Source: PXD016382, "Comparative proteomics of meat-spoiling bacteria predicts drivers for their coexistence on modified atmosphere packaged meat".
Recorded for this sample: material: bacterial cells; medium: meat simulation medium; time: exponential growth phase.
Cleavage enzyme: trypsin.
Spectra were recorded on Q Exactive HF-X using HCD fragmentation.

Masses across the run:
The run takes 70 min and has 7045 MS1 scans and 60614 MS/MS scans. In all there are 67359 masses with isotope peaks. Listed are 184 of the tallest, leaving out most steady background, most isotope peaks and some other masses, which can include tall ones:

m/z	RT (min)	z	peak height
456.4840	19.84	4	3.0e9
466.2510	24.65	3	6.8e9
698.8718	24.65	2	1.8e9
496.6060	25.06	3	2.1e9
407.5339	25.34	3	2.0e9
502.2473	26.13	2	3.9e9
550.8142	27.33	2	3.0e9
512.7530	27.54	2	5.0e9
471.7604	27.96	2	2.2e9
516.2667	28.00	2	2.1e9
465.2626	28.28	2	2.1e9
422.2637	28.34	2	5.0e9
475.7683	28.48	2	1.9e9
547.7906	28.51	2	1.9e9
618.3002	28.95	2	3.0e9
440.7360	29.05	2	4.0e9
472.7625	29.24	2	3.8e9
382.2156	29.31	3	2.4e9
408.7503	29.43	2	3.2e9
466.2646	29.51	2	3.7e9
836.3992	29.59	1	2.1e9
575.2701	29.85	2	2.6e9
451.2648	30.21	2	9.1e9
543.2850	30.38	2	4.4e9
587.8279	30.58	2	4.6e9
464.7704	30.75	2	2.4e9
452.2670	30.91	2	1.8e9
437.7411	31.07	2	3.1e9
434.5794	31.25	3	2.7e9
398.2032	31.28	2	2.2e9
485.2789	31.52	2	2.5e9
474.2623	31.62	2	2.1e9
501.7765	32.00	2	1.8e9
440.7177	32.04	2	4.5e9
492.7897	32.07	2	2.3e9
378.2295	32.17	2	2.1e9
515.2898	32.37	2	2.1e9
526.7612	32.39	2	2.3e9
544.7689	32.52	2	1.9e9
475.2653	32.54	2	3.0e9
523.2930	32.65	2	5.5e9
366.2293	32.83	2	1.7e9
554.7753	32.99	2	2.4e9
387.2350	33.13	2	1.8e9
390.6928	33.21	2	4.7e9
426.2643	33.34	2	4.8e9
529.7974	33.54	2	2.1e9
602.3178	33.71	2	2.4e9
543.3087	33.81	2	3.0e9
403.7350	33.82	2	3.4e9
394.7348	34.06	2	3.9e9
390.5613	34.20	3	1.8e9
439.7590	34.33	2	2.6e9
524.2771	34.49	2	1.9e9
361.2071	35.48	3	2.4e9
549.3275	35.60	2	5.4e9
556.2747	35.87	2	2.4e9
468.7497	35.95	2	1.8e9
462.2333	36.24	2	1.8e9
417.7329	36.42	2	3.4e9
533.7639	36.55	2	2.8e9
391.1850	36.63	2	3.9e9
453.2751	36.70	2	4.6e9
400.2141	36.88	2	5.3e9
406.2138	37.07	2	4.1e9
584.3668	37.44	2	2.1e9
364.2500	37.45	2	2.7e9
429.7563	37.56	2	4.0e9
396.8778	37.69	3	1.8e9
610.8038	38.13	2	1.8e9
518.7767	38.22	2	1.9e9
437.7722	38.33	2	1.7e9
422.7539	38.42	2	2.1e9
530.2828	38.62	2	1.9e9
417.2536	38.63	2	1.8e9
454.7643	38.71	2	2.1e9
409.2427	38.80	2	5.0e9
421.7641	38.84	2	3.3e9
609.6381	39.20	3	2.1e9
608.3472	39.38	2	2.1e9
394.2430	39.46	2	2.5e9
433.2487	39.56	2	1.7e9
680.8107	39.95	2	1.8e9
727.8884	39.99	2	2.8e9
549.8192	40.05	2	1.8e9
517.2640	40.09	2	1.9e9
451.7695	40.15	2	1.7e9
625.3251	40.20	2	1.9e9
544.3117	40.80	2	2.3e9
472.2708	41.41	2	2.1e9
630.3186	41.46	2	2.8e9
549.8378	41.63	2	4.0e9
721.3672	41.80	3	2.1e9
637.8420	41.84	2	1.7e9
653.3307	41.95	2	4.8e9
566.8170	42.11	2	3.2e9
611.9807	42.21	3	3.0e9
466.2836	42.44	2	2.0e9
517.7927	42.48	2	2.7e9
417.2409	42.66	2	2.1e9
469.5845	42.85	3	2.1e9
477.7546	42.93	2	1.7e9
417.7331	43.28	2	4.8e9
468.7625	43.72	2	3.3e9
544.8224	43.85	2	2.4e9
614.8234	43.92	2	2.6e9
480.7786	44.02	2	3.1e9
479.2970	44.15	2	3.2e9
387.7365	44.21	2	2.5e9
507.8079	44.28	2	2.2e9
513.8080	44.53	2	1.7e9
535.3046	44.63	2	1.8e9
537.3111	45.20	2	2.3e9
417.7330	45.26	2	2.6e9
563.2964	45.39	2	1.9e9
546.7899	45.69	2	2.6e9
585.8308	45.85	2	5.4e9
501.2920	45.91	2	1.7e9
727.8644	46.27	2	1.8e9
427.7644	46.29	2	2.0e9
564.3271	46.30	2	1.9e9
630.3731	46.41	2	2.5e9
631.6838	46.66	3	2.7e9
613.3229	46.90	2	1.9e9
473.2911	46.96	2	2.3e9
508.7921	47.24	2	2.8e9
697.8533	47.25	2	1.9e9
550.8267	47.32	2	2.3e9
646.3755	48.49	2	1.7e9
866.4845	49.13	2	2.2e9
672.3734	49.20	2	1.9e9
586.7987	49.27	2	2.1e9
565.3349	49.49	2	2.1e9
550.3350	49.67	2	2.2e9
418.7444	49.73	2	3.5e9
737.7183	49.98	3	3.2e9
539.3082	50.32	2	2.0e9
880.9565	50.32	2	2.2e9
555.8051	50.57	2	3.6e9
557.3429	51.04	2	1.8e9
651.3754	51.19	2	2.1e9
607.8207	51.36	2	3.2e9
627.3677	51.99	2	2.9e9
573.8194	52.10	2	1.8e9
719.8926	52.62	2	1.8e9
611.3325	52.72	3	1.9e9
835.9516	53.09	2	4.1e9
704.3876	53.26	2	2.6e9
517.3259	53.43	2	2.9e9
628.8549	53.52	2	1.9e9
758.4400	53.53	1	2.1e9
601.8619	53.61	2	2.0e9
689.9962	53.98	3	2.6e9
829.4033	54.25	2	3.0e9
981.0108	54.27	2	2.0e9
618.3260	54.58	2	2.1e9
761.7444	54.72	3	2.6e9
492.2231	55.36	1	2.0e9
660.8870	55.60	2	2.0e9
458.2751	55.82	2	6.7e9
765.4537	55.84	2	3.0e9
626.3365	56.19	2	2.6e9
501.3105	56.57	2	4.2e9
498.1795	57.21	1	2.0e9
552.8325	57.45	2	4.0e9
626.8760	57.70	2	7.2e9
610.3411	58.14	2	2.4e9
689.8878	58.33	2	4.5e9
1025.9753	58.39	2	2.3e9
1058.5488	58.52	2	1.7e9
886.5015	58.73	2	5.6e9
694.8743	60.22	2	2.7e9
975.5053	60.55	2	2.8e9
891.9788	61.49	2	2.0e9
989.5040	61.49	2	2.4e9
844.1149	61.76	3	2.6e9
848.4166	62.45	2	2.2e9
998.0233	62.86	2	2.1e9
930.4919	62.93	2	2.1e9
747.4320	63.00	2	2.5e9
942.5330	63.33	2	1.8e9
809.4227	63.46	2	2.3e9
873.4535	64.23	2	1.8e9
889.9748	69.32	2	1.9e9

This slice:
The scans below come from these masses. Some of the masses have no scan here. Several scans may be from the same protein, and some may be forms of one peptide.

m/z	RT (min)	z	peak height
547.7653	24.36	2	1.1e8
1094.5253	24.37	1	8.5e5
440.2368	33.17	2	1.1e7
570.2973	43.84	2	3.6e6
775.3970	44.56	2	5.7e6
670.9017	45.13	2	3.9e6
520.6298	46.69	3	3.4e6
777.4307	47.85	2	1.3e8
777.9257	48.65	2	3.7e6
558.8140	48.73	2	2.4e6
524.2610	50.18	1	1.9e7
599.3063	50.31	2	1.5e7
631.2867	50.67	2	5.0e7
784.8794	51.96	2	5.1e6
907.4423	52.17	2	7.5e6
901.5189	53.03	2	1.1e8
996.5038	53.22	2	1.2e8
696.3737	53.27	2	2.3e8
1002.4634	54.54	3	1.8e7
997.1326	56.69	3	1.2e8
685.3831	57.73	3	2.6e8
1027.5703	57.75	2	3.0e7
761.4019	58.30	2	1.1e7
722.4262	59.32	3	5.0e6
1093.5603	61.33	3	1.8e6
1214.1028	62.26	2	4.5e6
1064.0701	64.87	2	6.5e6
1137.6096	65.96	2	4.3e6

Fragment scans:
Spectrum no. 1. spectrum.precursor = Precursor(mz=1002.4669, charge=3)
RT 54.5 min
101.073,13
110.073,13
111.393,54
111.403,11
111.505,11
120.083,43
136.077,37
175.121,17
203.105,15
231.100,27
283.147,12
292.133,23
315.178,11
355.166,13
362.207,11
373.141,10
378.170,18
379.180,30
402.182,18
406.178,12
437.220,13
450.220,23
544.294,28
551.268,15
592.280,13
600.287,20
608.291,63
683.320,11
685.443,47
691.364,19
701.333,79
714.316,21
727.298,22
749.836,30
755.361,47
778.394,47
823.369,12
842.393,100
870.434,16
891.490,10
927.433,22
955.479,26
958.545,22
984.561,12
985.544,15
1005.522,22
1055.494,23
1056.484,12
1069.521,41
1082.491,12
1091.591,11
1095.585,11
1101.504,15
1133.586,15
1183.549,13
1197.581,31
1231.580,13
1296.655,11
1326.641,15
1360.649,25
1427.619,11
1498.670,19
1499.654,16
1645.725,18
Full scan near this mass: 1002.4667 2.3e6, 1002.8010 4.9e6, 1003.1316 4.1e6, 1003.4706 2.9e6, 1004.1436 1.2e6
Best hit: DLAHYTPEQQEDAFYQNLSFGTAGM[+15.9949]R
Reliability: 0.99
Peaks accounted for: 842.393 (y8+); 701.333 (b6+); 608.291 (y6+); 755.361 (y7+); 778.394 (y8-CH4SO+); 120.083 (immonium F); 1069.521 (y10+); 136.077 (immonium Y); 1197.581 (y11+); 749.836 (b13++); 379.180 (y3+); 544.294 (y6-CH4SO+); 955.479 (y9+); 1360.649 (y12+); 292.133 (int YQ); 450.220 (y4+); 1055.494 (b9+); 727.298 (int PEQQED); 927.433 (b8+); 1005.522 (y10-CH4SO+); 714.316 (b12++); 600.287 (b5+); 1498.670 (b13+); 691.364 (y7-CH4SO+); 402.182 (int HYT); 1645.725 (b14+); 175.121 (y1+); 551.268 (y5+); 1133.586 (y11-CH4SO+); 101.073 (immonium Q); 355.166 (int PEQ); 437.220 (b4+); 1183.549 (b10+); 592.280 (b10++); 110.073 (immonium H); 406.178 (int YQN); 1082.491 (b18++); 823.369 (b14++); 1296.655 (y12-CH4SO+); 683.320 (b6-H2O+); 1427.619 (b12+); 373.141 (int QED)

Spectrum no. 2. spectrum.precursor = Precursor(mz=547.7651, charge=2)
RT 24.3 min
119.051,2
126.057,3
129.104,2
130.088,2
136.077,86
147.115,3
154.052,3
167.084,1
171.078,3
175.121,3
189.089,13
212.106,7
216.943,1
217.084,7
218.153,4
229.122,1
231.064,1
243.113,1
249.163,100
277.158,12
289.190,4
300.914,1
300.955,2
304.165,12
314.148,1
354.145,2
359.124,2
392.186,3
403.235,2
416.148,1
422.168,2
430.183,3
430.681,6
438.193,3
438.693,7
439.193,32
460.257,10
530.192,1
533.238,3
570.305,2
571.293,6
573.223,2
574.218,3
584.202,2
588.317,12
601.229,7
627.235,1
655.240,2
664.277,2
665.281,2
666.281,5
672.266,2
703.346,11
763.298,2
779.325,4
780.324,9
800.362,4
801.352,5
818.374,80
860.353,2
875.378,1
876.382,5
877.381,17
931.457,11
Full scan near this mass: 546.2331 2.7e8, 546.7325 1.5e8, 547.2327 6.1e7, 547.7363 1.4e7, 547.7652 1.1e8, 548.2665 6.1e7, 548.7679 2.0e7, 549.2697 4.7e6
Best hit: YIDDQGNAAK
Reliability: 0.99
Peaks accounted for: 249.163 (a2+); 136.077 (immonium Y); 818.374 (y8+); 877.381 (b8+); 588.317 (y6+); 277.158 (b2+); 703.346 (y7+); 931.457 (y9+); 460.257 (y5+); 571.293 (y6-NH3+); 801.352 (y8-NH3+); 289.190 (y3+); 218.153 (y2+); 800.362 (y8-H2O+); 147.115 (y1+); 392.186 (b3+); 129.104 (y1-H2O+); 403.235 (y4+); 130.088 (y1-NH3+); 860.353 (b8-NH3+); 359.124 (int DDQ); 314.148 (int GNAA); 231.064 (int DD); 243.113 (int GNA); 229.122 (int ID); 416.148 (int DDQG)

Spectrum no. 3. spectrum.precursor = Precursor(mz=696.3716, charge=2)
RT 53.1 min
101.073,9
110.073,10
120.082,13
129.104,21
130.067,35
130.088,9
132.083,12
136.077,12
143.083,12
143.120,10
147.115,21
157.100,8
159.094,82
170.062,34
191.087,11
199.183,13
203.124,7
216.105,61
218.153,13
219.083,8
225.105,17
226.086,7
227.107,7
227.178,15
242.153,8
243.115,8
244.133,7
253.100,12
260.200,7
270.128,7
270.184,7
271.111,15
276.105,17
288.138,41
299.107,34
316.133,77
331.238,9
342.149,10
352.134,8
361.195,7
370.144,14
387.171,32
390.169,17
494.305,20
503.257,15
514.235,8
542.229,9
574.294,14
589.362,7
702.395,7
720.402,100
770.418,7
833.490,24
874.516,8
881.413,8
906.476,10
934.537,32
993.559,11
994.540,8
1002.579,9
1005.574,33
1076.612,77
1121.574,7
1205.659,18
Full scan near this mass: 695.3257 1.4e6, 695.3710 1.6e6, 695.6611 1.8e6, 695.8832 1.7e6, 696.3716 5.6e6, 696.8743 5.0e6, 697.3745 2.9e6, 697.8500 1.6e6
Best hit: WEAATLPEYLAK
Reliability: 0.99
Peaks accounted for: 720.402 (y6+); 159.094 (immonium W); 1076.612 (y10+); 316.133 (b2+); 288.138 (a2+); 1005.574 (y9+); 387.171 (b3+); 934.537 (y8+); 833.490 (y7+); 129.104 (y1-H2O+); 147.115 (y1+); 494.305 (y4+); 1205.659 (y11+); 390.169 (int PEY); 503.257 (int LPEY); 574.294 (int PEYLA); 218.153 (y2+); 136.077 (immonium Y); 143.083 (int AA); 331.238 (y3+); 130.088 (y1-NH3+); 244.133 (int AAT); 702.395 (y6-H2O+); 227.107 (int PE)

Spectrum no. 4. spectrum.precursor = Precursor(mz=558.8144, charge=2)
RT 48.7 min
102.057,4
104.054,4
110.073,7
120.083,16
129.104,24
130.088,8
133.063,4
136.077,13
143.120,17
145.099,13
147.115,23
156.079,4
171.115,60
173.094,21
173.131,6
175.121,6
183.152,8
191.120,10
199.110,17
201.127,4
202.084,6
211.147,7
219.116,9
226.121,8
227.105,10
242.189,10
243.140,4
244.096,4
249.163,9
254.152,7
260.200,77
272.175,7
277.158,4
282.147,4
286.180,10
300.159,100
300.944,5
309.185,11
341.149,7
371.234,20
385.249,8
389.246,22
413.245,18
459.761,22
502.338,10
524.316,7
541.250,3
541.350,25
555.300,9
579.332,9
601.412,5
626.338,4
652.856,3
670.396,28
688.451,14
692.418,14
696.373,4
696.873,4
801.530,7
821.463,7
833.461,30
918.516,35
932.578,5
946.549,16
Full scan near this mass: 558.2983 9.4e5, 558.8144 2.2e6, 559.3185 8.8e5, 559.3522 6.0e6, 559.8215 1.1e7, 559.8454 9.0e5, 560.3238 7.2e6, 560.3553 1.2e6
Best hit: PTPELSFAVR
Reliability: 0.99
Peaks accounted for: 171.115 (a2+); 918.516 (y8+); 459.761 (y8++); 199.110 (b2+); 120.083 (immonium F); 692.418 (y6+); 579.332 (y5+); 821.463 (y7+); 175.121 (y1+); 102.057 (immonium E)

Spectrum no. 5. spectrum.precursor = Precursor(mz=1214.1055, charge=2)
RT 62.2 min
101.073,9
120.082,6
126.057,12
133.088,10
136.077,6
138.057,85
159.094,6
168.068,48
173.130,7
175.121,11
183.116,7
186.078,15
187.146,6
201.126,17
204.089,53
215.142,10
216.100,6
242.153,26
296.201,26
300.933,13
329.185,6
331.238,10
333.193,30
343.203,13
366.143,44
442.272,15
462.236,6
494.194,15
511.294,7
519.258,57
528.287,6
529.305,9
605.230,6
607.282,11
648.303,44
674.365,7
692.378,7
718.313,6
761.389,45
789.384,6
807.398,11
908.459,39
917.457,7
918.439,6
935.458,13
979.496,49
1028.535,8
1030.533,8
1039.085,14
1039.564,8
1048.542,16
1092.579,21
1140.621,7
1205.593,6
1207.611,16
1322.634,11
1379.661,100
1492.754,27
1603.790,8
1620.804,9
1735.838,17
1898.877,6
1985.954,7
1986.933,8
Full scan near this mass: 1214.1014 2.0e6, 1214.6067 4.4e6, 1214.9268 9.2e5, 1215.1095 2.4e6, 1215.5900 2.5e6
Best hit: VTLQSYDQIGDDIAFLEGEGTR
Reliability: 0.99
Peaks accounted for: 1379.661 (y13+); 519.258 (y5+); 979.496 (y9+); 761.389 (y7+); 648.303 (y6+); 908.459 (y8+); 333.193 (y3+); 1492.754 (y14+); 296.201 (b3-H2O+); 242.153 (int LQ); 1092.579 (y10+); 1735.838 (y16+); 201.126 (b2+); 1207.611 (y11+); 1048.542 (b9+); 442.272 (b4+); 494.194 (int QSYD); 935.458 (b8+); 343.203 (int TLQ); 175.121 (y1+); 807.398 (b7+); 1322.634 (y12+); 215.142 (int TL); 529.305 (b5+); 101.073 (immonium Q); 1620.804 (y15+); 1030.533 (b9-H2O+); 1603.790 (y15-NH3+); 511.294 (b5-H2O+); 183.116 (b2-H2O+); 674.365 (b6-H2O+); 173.130 (a2+); 329.185 (int LQS); 789.384 (b7-H2O+); 187.146 (int TL-CO); 462.236 (y4+); 1205.593 (precursor-NH3++); 120.082 (immonium F); 216.100 (int QS); 136.077 (immonium Y); 918.439 (b8-NH3+)

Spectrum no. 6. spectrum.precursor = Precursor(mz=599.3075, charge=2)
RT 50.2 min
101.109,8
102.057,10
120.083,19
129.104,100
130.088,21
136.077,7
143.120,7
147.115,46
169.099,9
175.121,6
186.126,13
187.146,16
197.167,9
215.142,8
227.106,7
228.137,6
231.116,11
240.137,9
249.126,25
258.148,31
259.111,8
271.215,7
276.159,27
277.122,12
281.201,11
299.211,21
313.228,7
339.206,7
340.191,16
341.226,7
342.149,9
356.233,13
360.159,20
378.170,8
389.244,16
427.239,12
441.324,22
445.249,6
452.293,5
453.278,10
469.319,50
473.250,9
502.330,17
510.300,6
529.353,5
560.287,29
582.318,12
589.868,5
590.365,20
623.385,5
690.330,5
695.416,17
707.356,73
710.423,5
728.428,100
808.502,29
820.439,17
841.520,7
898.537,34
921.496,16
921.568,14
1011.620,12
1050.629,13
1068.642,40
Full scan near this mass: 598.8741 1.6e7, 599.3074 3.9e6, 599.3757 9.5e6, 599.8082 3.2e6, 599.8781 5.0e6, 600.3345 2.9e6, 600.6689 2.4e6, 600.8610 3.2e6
Best hit: EFTIFSNSPR
Reliability: 0.99
Peaks accounted for: 707.356 (y6+); 560.287 (y5+); 249.126 (a2+); 360.159 (b3-H2O+); 120.083 (immonium F); 820.439 (y7+); 921.496 (y8+); 277.122 (b2+); 102.057 (a1+); 473.250 (y4+); 378.170 (b3+); 259.111 (b2-H2O+); 175.121 (y1+); 690.330 (y6-NH3+)
Likely co-fragmented peptide: KGIGIPELLEK, charge 2, m/z 598.87; its peaks: 147.115 (y1+); 186.126 (b2+); 276.159 (y2+); 299.211 (b3+); 356.233 (b4+); 389.244 (y3+); 469.319 (b5+); 502.330 (y4+); 695.416 (b7+); 728.428 (y6+); 808.502 (b8+); 898.537 (y8+); 1011.620 (y9+); 1050.629 (b10+); 1068.642 (y10+)

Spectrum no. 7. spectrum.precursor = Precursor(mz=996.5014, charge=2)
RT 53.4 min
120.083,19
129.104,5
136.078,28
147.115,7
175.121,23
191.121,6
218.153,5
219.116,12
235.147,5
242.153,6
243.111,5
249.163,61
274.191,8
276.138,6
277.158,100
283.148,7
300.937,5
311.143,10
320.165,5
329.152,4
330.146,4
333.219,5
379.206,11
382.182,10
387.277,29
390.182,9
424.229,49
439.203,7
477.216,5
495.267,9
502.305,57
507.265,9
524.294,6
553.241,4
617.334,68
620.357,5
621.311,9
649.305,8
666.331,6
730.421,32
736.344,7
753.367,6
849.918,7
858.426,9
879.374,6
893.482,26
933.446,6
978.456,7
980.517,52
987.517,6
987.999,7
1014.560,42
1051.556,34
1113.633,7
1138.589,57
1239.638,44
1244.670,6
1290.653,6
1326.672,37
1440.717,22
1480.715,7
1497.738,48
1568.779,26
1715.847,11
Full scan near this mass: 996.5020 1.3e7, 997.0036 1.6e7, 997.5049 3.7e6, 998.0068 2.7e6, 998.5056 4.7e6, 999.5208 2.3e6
Best hit: VYGADGGQMVPEAVDAVVSK
Reliability: 0.90
Peaks accounted for: 1014.560 (y10+); 136.078 (immonium Y); 1113.633 (y11+); 978.456 (b10+); 987.999 (precursor-NH3++); 147.115 (y1+); 879.374 (b9+); 1244.670 (y12+); 333.219 (y3+); 320.165 (b3+); 235.147 (a2+); 129.104 (y1-H2O+)

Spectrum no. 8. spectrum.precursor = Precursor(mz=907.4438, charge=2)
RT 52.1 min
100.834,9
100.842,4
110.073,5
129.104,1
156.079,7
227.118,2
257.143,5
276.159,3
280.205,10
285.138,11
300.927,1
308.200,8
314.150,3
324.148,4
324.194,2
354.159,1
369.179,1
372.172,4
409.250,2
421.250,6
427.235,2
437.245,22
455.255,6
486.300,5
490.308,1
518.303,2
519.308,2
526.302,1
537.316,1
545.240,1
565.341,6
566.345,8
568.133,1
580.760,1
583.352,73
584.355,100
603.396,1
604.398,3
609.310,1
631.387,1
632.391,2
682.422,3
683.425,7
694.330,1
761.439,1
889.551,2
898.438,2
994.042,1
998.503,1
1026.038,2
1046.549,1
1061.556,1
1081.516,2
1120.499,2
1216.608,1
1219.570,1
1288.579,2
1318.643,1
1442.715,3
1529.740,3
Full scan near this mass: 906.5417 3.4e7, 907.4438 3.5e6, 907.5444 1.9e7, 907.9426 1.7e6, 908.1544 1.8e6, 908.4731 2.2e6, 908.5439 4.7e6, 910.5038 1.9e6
Best hit: HFSPEFASDAAQVLSAH
Reliability: 0.99
Peaks accounted for: 285.138 (b2+); 156.079 (y1+); 110.073 (immonium H); 257.143 (a2+); 372.172 (b3+); 1529.740 (y15+); 314.150 (y3+); 1442.715 (y14+); 427.235 (y4+); 227.118 (y2+); 898.438 (precursor-H2O++); 1288.579 (b12+); 998.503 (y10+); 580.760 (b11++); 545.240 (b10++); 354.159 (b3-H2O+); 526.302 (y5+); 694.330 (b13++); 1216.608 (y12+)

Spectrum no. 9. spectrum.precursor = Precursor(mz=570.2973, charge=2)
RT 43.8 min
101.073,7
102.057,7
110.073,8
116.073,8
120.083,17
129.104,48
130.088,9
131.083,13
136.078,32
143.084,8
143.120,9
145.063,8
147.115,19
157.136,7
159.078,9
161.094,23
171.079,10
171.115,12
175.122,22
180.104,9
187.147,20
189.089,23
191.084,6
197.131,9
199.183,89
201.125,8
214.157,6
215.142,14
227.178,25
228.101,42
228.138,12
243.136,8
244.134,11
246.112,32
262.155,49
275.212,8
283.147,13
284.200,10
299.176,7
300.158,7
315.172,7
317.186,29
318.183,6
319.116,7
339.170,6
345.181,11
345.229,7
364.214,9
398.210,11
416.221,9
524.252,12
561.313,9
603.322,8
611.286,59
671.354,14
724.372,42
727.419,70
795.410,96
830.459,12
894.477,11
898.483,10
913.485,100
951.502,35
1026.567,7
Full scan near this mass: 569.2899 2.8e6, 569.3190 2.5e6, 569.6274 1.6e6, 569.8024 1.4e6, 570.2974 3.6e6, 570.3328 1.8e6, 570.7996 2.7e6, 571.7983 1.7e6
Best hit: TSGVAISFDSR
Reliability: 0.99
Peaks accounted for: 795.410 (y7+); 611.286 (y5+); 262.155 (y2+); 724.372 (y6+); 228.101 (b3-H2O+); 951.502 (y9+); 246.112 (b3+); 317.186 (a4+); 161.094 (a2+); 189.089 (b2+); 175.122 (y1+); 120.083 (immonium F); 228.138 (int GVA); 524.252 (y4+); 894.477 (y8+); 345.181 (b4+); 398.210 (y7++); 244.134 (int SGV); 171.079 (b2-H2O+); 416.221 (b5+); 315.172 (int SGVA)
Likely co-fragmented peptide: LIGEPNEVLR, charge 2, m/z 570.33; its peaks: 227.178 (b2+); 284.200 (b3+); 727.419 (y6+); 913.485 (y8+); 1026.567 (y9+)

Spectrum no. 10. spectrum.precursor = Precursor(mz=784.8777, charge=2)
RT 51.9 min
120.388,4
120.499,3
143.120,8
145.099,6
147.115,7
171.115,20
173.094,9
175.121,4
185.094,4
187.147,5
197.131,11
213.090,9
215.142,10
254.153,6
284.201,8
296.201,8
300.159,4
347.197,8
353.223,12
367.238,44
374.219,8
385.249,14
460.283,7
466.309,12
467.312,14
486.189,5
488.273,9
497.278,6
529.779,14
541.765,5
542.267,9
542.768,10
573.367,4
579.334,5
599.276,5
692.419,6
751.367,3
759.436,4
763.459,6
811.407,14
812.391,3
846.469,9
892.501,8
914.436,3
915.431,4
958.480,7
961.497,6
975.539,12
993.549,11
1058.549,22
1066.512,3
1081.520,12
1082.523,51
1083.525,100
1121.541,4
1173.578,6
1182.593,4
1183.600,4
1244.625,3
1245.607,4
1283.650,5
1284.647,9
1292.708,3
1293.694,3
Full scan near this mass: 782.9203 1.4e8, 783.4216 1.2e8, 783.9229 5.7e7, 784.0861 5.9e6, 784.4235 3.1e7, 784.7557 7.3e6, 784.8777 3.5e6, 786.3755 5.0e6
Best hit: TATSSYFPAYAFDK
Reliability: 0.90
Peaks accounted for: 811.407 (y7+); 173.094 (b2+); 958.480 (y8+); 147.115 (y1+); 145.099 (a2+); 1121.541 (y9+)
Likely co-fragmented peptide: LLNHTLAETLADPDSGEIIAEK, charge 3, m/z 784.09; its peaks: 347.197 (y3+); 460.283 (y4+); 573.367 (y5+); 579.334 (b5+); 692.419 (b6+); 759.436 (y7+); 763.459 (b7+); 846.469 (y8+); 892.501 (b8+); 961.497 (y9+); 993.549 (b9+); 1058.549 (y10+); 1173.578 (y11+); 1292.708 (b12+)

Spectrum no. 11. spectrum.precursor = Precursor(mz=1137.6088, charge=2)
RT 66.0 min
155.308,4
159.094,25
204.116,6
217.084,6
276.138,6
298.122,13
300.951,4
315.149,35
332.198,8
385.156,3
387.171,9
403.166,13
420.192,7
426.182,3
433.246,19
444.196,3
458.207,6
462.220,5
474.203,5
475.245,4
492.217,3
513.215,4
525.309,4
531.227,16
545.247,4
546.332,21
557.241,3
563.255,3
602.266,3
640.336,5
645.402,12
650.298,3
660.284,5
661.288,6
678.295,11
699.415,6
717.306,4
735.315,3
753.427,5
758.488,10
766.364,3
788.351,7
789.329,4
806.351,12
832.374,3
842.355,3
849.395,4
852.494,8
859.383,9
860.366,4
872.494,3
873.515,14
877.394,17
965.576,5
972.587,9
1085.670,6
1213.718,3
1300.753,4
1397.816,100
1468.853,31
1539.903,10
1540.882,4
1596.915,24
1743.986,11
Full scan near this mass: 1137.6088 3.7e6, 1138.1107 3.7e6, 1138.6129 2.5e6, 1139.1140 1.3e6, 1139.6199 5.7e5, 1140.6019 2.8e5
Best hit: SEWQFGAAPSQLVDLVITGQK
Reliability: 0.99
Peaks accounted for: 1397.816 (y13+); 315.149 (int WQ); 1468.853 (y14+); 159.094 (immonium W); 1596.915 (y16+); 546.332 (y5+); 433.246 (y4+); 877.394 (b8+); 531.227 (b4+); 873.515 (y8+); 403.166 (b3+); 806.351 (b7+); 645.402 (y6+); 1743.986 (y17+); 678.295 (b5+); 758.488 (y7+); 1539.903 (y15+); 859.383 (b8-H2O+); 972.587 (y9+); 332.198 (y3+); 788.351 (b7-H2O+); 276.138 (int QF); 217.084 (b2+); 699.415 (y13++); 1085.670 (y10+); 660.284 (b5-H2O+); 462.220 (int WQF); 640.336 (int PSQLVD); 513.215 (b4-H2O+); 1300.753 (y12+); 860.366 (b8-NH3+); 789.329 (b7-NH3+); 525.309 (int PSQLV); 849.395 (a8+); 717.306 (b6-H2O+); 444.196 (int EWQ); 650.298 (a5+); 872.494 (y17++); 385.156 (b3-H2O+); 1213.718 (y11+); 426.182 (int EWQ-H2O); 735.315 (b6+)

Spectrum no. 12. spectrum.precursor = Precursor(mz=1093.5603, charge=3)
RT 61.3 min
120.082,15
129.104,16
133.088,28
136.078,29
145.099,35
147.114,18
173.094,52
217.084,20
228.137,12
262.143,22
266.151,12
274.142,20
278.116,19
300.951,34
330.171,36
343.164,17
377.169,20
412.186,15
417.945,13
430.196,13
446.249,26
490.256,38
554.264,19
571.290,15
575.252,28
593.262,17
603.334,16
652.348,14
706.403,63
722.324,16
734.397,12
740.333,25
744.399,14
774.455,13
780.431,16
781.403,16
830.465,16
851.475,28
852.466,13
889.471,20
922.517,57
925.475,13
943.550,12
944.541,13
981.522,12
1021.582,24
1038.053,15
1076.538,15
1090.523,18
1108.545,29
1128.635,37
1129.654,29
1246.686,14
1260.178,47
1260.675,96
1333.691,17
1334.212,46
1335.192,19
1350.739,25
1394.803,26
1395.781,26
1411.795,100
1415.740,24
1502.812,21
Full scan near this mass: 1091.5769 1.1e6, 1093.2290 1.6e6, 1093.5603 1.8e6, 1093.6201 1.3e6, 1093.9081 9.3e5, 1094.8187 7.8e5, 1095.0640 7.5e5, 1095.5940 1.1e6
Best hit: TATSSYFPAYAFDKESVPSVGQLNLILDDK as its M+2 isotope
Reliability: 0.90
Peaks accounted for: 1411.795 (y13+); 1260.675 (y23++ isotope); 706.403 (y13++); 173.094 (b2+); 1260.178 (y23++); 490.256 (y4+); 1128.635 (y10+); 145.099 (a2+); 136.078 (immonium Y); 740.333 (b7-H2O+); 262.143 (y2+); 377.169 (y3+); 274.142 (b3+); 147.114 (y1+); 593.262 (b6-H2O+); 343.164 (b4-H2O+); 1333.691 (y24++); 603.334 (y5+); 830.465 (y7+); 129.104 (y1-H2O+); 120.082 (immonium F); 430.196 (b5-H2O+); 943.550 (y8+)

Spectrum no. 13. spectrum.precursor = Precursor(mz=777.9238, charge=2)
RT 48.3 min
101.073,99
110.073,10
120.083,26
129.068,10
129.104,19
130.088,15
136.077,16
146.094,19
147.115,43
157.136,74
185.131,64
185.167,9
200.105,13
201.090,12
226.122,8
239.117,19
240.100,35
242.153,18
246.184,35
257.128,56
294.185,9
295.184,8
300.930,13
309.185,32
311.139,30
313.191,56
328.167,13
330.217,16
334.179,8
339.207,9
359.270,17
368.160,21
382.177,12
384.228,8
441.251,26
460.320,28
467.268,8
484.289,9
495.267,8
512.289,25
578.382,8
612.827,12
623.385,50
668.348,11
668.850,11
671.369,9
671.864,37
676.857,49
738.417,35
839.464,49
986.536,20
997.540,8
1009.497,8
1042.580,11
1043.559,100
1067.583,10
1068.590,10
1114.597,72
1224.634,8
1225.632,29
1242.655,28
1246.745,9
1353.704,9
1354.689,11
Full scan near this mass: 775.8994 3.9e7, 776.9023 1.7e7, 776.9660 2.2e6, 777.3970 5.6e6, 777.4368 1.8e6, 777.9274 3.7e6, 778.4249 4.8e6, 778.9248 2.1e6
Best hit: ALQQAGFTN[+0.9840]YTIVK
Reliability: 0.99
Peaks accounted for: 1043.559 (y9+); 101.073 (immonium Q); 157.136 (a2+); 1114.597 (y10+); 185.131 (b2+); 257.128 (int QQ); 313.191 (b3+); 623.385 (y5+); 676.857 (y12-H2O++); 839.464 (y7+); 147.115 (y1+); 246.184 (y2+); 738.417 (y6+); 1225.632 (y11-NH3+); 460.320 (y4+); 1242.655 (y11+); 441.251 (b4+); 120.083 (immonium F); 512.289 (b5+); 986.536 (y8+); 129.104 (y1-H2O+); 242.153 (int LQ); 359.270 (y3+); 136.077 (immonium Y); 130.088 (y1-NH3+); 200.105 (int QA); 328.167 (int QQA); 612.827 (y11-H2O++); 129.068 (int AG); 495.267 (b5-NH3+); 1224.634 (y11-H2O+); 295.184 (b3-H2O+)

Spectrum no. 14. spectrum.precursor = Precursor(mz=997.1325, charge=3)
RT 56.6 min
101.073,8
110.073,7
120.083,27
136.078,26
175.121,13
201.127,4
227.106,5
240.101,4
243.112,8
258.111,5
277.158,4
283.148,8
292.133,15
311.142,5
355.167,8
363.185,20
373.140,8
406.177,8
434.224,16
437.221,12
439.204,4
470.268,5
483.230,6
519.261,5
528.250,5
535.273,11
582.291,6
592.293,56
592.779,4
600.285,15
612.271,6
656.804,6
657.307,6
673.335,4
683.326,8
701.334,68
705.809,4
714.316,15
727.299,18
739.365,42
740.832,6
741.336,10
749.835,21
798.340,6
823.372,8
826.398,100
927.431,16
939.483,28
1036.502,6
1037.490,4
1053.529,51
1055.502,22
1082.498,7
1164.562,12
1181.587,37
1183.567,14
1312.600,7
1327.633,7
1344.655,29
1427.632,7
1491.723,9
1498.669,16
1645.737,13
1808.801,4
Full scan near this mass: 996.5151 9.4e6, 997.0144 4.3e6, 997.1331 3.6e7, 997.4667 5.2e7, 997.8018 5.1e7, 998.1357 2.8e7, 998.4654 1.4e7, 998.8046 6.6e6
Relative to scan 1, the neutral mass is about 16.00 Da lighter. Shared peaks include that scan's b12+, b12++, b13+, b13++, b14+, b14++, b18++ and y1+. Moved by the same mass: scan 1's y3+ to 363.185, y4+ to 434.224, y5+ to 535.273, y6+ to 592.293, y7+ to 739.365.
Best hit: DLAHYTPEQQEDAFYQNLSFGTAGMR
Reliability: 0.99
Peaks accounted for: 826.398 (y8+); 701.334 (b6+); 592.293 (y6+); 1053.529 (y10+); 739.365 (y7+); 1181.587 (y11+); 1344.655 (y12+); 939.483 (y9+); 120.083 (immonium F); 136.078 (immonium Y); 1055.502 (b9+); 749.835 (b13++); 363.185 (y3+); 727.299 (int PEQQED); 1498.669 (b13+); 434.224 (y4+); 927.431 (b8+); 600.285 (b5+); 292.133 (int YQ); 714.316 (b12++); 1645.737 (b14+); 175.121 (y1+); 437.221 (b4+); 1164.562 (y11-NH3+); 535.273 (y5+); 741.336 (b13-H2O++ isotope); 1491.723 (y13+); 355.167 (int PEQ); 683.326 (b6-H2O+); 243.112 (int QN); 101.073 (immonium Q); 823.372 (b14++); 406.177 (int YQN); 373.140 (int QED); 283.148 (int FY-CO); 1327.633 (y12-NH3+); 1427.632 (b12+); 1082.498 (b18++); 1312.600 (b11+); 110.073 (immonium H); 657.307 (b11++ isotope); 582.291 (y11-H2O++); 740.832 (b13-H2O++); 612.271 (int PEQQE); 656.804 (b11++); 1036.502 (y10-NH3+); 528.250 (b9++); 258.111 (int EQ); 519.261 (int YQNL); 311.142 (int FY); 227.106 (int PE); 705.809 (b12-NH3++); 673.335 (a6+); 201.127 (a2+); 240.101 (int EQ-H2O); 1037.490 (b9-H2O+); 439.204 (int FYQ); 1808.801 (b15+)

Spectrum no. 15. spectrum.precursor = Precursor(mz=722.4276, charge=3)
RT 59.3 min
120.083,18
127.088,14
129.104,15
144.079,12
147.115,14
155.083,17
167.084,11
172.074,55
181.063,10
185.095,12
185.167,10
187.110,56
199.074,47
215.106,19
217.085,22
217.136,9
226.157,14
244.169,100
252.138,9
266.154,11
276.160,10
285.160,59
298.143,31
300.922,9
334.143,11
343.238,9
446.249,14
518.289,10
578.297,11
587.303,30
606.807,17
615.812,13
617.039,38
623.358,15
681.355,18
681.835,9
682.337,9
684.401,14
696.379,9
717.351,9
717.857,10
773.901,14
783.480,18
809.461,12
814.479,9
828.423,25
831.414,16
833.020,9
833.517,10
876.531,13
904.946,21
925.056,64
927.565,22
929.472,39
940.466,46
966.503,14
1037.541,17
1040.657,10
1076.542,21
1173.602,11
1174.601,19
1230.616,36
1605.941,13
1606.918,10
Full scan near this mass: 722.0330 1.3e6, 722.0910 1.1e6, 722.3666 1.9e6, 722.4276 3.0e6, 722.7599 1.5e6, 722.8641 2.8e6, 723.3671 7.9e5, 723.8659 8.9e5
Best hit: ESVPSVGQLNLILDDKLVPK as its M+1 isotope
Reliability: 0.90
Peaks accounted for: 244.169 (y2+); 925.056 (y17++); 285.160 (int VGQ); 199.074 (b2-H2O+); 617.039 (y17+++); 298.143 (b3-H2O+); 217.085 (b2+); 927.565 (y8+); 783.480 (y14++); 129.104 (y1-H2O+); 147.115 (y1+); 226.157 (y2-H2O+); 876.531 (y16++); 1040.657 (y9+); 833.517 (y15++ isotope); 814.479 (y7+); 833.020 (y15++); 343.238 (y3+)

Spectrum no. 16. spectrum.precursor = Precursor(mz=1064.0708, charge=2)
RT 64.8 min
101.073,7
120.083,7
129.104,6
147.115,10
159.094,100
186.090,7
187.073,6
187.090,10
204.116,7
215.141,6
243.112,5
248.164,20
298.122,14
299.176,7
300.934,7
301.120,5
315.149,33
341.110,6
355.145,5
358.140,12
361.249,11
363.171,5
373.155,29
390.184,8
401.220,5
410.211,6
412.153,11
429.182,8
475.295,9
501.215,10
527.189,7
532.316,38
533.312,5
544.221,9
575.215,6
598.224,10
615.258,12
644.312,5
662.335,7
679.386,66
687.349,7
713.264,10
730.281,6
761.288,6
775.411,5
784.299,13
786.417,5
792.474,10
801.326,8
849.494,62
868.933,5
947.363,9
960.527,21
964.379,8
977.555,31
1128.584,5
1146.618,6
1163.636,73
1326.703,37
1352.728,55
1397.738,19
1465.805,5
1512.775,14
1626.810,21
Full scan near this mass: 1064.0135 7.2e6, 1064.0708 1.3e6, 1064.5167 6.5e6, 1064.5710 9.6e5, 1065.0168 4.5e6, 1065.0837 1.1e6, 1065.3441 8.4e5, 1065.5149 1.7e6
Best hit: EIGQSFIPQDLIVTEYFK
Reliability: 0.60
Peaks accounted for: 1352.728 (y11+); 147.115 (y1+); 101.073 (immonium Q); 687.349 (y5+); 120.083 (immonium F); 215.141 (a2+); 410.211 (b4-H2O+); 129.104 (y1-H2O+); 1465.805 (y12+); 786.417 (y6+); 644.312 (b6-H2O+); 775.411 (b7+)

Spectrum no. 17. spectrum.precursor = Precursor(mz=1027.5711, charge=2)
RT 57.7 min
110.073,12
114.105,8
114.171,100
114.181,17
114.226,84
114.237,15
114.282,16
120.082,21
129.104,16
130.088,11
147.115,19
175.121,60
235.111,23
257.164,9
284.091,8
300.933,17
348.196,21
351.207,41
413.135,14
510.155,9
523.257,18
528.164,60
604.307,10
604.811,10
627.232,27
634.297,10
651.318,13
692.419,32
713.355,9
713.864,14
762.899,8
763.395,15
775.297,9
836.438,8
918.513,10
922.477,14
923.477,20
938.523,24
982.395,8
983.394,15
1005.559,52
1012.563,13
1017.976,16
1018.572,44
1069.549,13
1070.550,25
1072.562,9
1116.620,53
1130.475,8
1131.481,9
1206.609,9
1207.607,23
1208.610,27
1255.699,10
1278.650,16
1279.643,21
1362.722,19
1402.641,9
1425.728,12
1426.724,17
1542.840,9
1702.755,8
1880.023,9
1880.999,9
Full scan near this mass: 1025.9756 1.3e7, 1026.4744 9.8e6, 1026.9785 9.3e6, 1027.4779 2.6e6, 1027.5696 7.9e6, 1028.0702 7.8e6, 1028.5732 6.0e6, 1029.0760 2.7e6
Relative to scan 4, the neutral mass is about 937.51 Da heavier. Recurring here: scan 4's y1+, y6+ and y8+.
Best hit: AYLFSSLRPTPELSFAVR
Reliability: 0.90
Peaks accounted for: 175.121 (y1+); 1116.620 (y10+); 1018.572 (precursor-H2O++); 692.419 (y6+); 938.523 (b8+); 235.111 (b2+); 120.082 (immonium F); 348.196 (b3+); 1362.722 (b12+); 651.318 (b6-H2O+); 1255.699 (y11-NH3+); 918.513 (y8+); 257.164 (y2-NH3+); 1880.023 (b17+); 1542.840 (y14-NH3+)

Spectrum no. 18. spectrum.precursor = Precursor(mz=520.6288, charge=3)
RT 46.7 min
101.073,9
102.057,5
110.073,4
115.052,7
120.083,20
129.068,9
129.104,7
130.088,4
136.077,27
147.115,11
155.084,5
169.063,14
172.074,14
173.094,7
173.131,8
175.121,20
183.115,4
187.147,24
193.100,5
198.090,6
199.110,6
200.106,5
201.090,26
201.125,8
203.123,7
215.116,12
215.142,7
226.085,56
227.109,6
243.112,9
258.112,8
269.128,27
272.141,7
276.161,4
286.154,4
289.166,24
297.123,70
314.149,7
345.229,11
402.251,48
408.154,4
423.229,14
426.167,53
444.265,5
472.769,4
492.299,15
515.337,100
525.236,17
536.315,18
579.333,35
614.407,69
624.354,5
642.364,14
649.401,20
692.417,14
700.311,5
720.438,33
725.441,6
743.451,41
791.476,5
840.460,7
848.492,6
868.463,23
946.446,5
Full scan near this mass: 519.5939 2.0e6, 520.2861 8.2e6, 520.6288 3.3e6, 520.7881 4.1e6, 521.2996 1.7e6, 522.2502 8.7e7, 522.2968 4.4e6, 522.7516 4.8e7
Compared with scan 4, the neutral mass is about 443.25 Da heavier. Recurring here: scan 4's y1+, y5+ and y6+. Shifted by that mass: scan 4's b2+ to 642.364 (b6+ here).
Best hit: SSLRPTPELSFAVR
Reliability: 0.99
Peaks accounted for: 579.333 (y5+); 868.463 (b8+); 175.121 (y1+); 120.083 (immonium F); 492.299 (y4+); 642.364 (b6+); 692.417 (y6+); 345.229 (y3+); 102.057 (immonium E); 624.354 (b6-H2O+); 444.265 (b4+)

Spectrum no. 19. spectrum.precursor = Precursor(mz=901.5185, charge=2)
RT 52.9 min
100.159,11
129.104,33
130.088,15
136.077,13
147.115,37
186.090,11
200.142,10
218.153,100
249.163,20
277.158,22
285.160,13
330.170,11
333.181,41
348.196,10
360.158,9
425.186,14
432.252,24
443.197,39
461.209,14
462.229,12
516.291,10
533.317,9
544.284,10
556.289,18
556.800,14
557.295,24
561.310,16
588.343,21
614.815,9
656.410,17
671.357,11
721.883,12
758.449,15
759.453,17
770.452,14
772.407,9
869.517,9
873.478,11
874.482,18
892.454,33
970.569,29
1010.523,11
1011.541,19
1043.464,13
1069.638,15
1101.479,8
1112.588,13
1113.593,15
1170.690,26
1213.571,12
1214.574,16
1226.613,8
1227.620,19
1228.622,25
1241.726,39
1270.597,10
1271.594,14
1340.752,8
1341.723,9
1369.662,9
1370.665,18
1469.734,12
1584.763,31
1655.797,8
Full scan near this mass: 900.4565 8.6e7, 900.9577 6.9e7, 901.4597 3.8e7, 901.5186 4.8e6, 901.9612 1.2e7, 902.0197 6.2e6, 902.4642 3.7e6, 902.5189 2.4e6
Best hit: YLANVATVTVNPELVAK
Reliability: 0.99
Peaks accounted for: 218.153 (y2+); 1241.726 (y12+); 147.115 (y1+); 129.104 (y1-H2O+); 970.569 (y9+); 1170.690 (y11+); 277.158 (b2+); 249.163 (a2+); 656.410 (y6+); 561.310 (b5+); 1069.638 (y10+); 130.088 (y1-NH3+); 770.452 (y7+); 136.077 (immonium Y); 285.160 (int ANV); 348.196 (b3+); 200.142 (y2-H2O+); 544.284 (b5-NH3+); 869.517 (y8+); 533.317 (a5+)

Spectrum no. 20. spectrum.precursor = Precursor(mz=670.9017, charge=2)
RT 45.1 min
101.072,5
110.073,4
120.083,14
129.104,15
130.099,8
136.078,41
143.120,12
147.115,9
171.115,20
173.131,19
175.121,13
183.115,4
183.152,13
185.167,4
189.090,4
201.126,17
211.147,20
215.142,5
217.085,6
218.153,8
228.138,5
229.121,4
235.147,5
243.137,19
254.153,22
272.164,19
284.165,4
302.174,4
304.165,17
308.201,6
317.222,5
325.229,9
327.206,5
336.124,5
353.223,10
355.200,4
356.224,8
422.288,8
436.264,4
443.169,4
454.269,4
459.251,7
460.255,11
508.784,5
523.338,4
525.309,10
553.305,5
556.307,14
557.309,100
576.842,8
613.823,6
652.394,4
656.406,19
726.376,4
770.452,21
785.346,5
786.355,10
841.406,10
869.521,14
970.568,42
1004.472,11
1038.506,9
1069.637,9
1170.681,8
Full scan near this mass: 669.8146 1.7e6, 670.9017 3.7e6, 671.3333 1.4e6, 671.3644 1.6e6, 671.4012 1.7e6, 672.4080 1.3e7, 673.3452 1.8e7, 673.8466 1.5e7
Against scan 19, this peptide measures about 461.23 Da lighter. Shared peaks include that scan's y1+, y2+, y6+, y7+, y8+, y9+, y10+ and y11+.
Best hit: VATVTVNPELVAK
Reliability: 0.99
Peaks accounted for: 970.568 (y9+); 254.153 (b3-H2O+); 770.452 (y7+); 171.115 (b2+); 656.406 (y6+); 272.164 (b3+); 201.126 (y2-NH3+); 129.104 (y1-H2O+); 869.521 (y8+); 143.120 (a2+); 353.223 (b4-H2O+); 147.115 (y1+); 1069.637 (y10+); 1170.681 (y11+); 576.842 (y11-H2O++); 218.153 (y2+); 317.222 (y3+); 454.269 (b5-H2O+); 302.174 (int TVT); 284.165 (int TVT-H2O)

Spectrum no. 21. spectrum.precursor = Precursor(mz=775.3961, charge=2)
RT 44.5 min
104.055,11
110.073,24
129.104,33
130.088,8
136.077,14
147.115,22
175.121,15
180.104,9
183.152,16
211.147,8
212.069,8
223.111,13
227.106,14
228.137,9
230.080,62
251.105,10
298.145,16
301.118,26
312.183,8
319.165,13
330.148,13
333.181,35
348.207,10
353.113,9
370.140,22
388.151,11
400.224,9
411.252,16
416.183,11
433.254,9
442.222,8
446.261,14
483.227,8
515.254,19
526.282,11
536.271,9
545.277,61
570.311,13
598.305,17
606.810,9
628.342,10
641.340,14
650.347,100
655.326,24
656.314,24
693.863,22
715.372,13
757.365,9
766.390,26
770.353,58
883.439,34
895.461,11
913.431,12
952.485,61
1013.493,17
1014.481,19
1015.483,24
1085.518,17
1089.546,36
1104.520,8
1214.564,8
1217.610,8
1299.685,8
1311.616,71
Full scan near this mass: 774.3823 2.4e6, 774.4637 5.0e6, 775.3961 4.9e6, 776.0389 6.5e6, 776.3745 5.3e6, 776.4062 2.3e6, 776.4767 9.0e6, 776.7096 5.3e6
Best hit: YSPLHGTGQYIGEK
Reliability: 0.99
Peaks accounted for: 650.347 (y12++); 545.277 (y10++); 952.485 (y9+); 1089.546 (y10+); 333.181 (y3+); 129.104 (y1-H2O+); 766.390 (precursor-H2O++); 655.326 (b6+); 110.073 (immonium H); 693.863 (y13++); 147.115 (y1+); 598.305 (b5+); 183.152 (int PL-CO); 136.077 (immonium Y); 641.340 (y12-H2O++); 223.111 (a2+); 330.148 (b3-H2O+); 570.311 (a5+); 895.461 (y8+); 348.207 (int PLH); 251.105 (b2+); 536.271 (y10-H2O++); 1217.610 (b11+); 130.088 (y1-NH3+); 1299.685 (y12+); 1104.520 (b10+); 211.147 (int PL)

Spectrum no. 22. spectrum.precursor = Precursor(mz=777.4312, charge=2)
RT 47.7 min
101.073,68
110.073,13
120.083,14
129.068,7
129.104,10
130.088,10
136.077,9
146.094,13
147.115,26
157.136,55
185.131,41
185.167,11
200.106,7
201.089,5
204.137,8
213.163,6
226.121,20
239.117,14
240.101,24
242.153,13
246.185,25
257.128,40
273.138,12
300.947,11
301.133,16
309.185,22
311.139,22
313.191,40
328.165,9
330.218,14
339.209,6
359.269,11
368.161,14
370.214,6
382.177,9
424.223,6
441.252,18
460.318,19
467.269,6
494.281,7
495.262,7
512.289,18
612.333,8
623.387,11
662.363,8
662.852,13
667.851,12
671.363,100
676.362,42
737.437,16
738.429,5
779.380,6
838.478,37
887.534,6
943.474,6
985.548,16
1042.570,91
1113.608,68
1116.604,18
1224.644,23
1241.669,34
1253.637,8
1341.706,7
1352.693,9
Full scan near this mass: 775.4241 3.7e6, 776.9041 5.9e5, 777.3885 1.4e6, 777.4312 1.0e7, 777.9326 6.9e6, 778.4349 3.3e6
Relative to scan 13, this peptide measures about 0.99 Da lighter. The peaks in common include scan 13's b3+, b4+, b5+, y1+, y2+, y3+, y4+ and y5+. Shifted by that mass: scan 13's y7+ to 838.478, y8+ to 985.548, y9+ to 1042.570, y10+ to 1113.608, y11+ to 1241.669.
Best hit: ALQQAGFTNYTIVK
Reliability: 0.99
Peaks accounted for: 1042.570 (y9+); 1113.608 (y10+); 101.073 (immonium Q); 157.136 (a2+); 676.362 (y12-H2O++); 185.131 (b2+); 257.128 (int QQ); 313.191 (b3+); 838.478 (y7+); 1241.669 (y11+); 147.115 (y1+); 246.185 (y2+); 1224.644 (y11-NH3+); 460.318 (y4+); 441.252 (b4+); 512.289 (b5+); 985.548 (y8+); 120.083 (immonium F); 242.153 (int LQ); 185.167 (int IV-CO); 359.269 (y3+); 623.387 (y5+); 129.104 (y1-H2O+); 130.088 (y1-NH3+); 328.165 (int QQA); 1352.693 (y12-NH3+); 136.077 (immonium Y); 612.333 (y11-H2O++); 495.262 (b5-NH3+); 200.106 (int QA); 129.068 (int AG); 494.281 (b5-H2O+); 370.214 (int LQQ); 213.163 (int IV); 424.223 (b4-NH3+)

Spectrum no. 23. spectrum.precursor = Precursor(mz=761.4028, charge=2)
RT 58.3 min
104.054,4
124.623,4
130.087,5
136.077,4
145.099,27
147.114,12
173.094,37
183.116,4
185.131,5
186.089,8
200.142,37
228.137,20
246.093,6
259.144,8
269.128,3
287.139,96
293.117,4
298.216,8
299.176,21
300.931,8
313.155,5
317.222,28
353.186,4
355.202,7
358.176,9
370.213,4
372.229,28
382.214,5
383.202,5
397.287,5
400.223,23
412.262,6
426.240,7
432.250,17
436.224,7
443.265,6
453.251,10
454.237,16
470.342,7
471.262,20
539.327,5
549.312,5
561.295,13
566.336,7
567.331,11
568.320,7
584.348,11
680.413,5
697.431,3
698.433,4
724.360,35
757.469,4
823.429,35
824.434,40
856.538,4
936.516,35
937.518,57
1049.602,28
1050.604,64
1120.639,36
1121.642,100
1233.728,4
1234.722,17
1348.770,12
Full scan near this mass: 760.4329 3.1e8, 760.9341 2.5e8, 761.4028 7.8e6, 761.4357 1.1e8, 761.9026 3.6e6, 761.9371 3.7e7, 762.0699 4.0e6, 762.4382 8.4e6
Best hit: MNYEQVWTPLLK
Reliability: 0.90
Peaks accounted for: 147.114 (y1+); 470.342 (y4+); 246.093 (b2+); 130.087 (y1-NH3+); 757.469 (y6+); 856.538 (y7+); 104.054 (immonium M); 136.077 (immonium Y)
Likely co-fragmented peptide: TANIALLVYEDGIK, charge 2, m/z 760.43; its peaks: 173.094 (b2+); 287.139 (b3+); 317.222 (y3+); 400.223 (b4+); 432.250 (y4+); 471.262 (b5+); 561.295 (y5+); 584.348 (b6+); 697.431 (b7+); 724.360 (y6+); 823.429 (y7+); 936.516 (y8+); 1049.602 (y9+); 1120.639 (y10+); 1233.728 (y11+)

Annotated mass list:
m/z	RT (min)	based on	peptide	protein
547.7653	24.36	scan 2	YIDDQGNAAK	Phosphoglucomutase (A0ABP2B375)
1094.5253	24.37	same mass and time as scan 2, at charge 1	YIDDQGNAAK	Phosphoglucomutase (A0ABP2B375)
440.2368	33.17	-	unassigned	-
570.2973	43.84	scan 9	TSGVAISFDSR	Phosphoglucomutase (A0ABP2B375)
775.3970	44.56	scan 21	YSPLHGTGQYIGEK	Phosphoglucomutase (A0ABP2B375)
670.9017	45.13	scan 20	VATVTVNPELVAK	Phosphoglucomutase (A0ABP2B375)
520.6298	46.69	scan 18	SSLRPTPELSFAVR	Phosphoglucomutase (A0ABP2B375)
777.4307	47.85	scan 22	ALQQAGFTNYTIVK	Phosphoglucomutase (A0ABP2B375)
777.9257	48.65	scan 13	ALQQAGFTN[+0.9840]YTIVK	Phosphoglucomutase (A0ABP2B375)
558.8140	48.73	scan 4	PTPELSFAVR	Phosphoglucomutase (A0ABP2B375)
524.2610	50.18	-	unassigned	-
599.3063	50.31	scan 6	EFTIFSNSPR	ASCH domain-containing protein (A0A9Q3SYQ9)
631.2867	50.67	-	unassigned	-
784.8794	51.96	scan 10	TATSSYFPAYAFDK	ASCH domain-containing protein (A0A9Q3SYQ9)
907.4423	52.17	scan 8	HFSPEFASDAAQVLSAH	Phosphoglucomutase (A0ABP2B375)
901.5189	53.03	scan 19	YLANVATVTVNPELVAK	Phosphoglucomutase (A0ABP2B375)
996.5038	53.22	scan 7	VYGADGGQMVPEAVDAVVSK	Phosphoglucomutase (A0ABP2B375)
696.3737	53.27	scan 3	WEAATLPEYLAK	Phosphoglucomutase (A0ABP2B375)
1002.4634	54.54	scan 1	DLAHYTPEQQEDAFYQNLSFGTAGM[+15.9949]R	Phosphoglucomutase (A0ABP2B375)
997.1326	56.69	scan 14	DLAHYTPEQQEDAFYQNLSFGTAGMR	Phosphoglucomutase (A0ABP2B375)
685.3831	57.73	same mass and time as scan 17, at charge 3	AYLFSSLRPTPELSFAVR	Phosphoglucomutase (A0ABP2B375)
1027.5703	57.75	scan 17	AYLFSSLRPTPELSFAVR	Phosphoglucomutase (A0ABP2B375)
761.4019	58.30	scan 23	MNYEQVWTPLLK	ASCH domain-containing protein (A0A9Q3SYQ9)
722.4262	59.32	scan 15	ESVPSVGQLNLILDDKLVPK as its M+1 isotope	ASCH domain-containing protein (A0A9Q3SYQ9)
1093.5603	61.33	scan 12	TATSSYFPAYAFDKESVPSVGQLNLILDDK as its M+2 isotope	ASCH domain-containing protein (A0A9Q3SYQ9)
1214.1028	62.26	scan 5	VTLQSYDQIGDDIAFLEGEGTR	ASCH domain-containing protein (A0A9Q3SYQ9)
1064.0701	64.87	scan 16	EIGQSFIPQDLIVTEYFK (uncertain)	ASCH domain-containing protein (A0A9Q3SYQ9), if the peptide is right
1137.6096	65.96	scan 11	SEWQFGAAPSQLVDLVITGQK	ASCH domain-containing protein (A0A9Q3SYQ9)

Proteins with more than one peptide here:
- Scans 1, 2, 3, 4, 7, 8, 9, 13, 14, 17, 18, 19, 20, 21 and 22: 13 peptides of Phosphoglucomutase (C122C_0454, A0ABP2B375). These scans cover residues 10-47, 72-109, 113-130, 154-173, 203-219 and 228-255 of its 566 residues.
- Scans 5, 6, 10, 11, 12, 15 and 23: 7 peptides of ASCH domain-containing protein (C122C_0574, A0A9Q3SYQ9). These scans cover residues 1-77 and 85-106 of its 147 residues. Scan 16 may belong here too.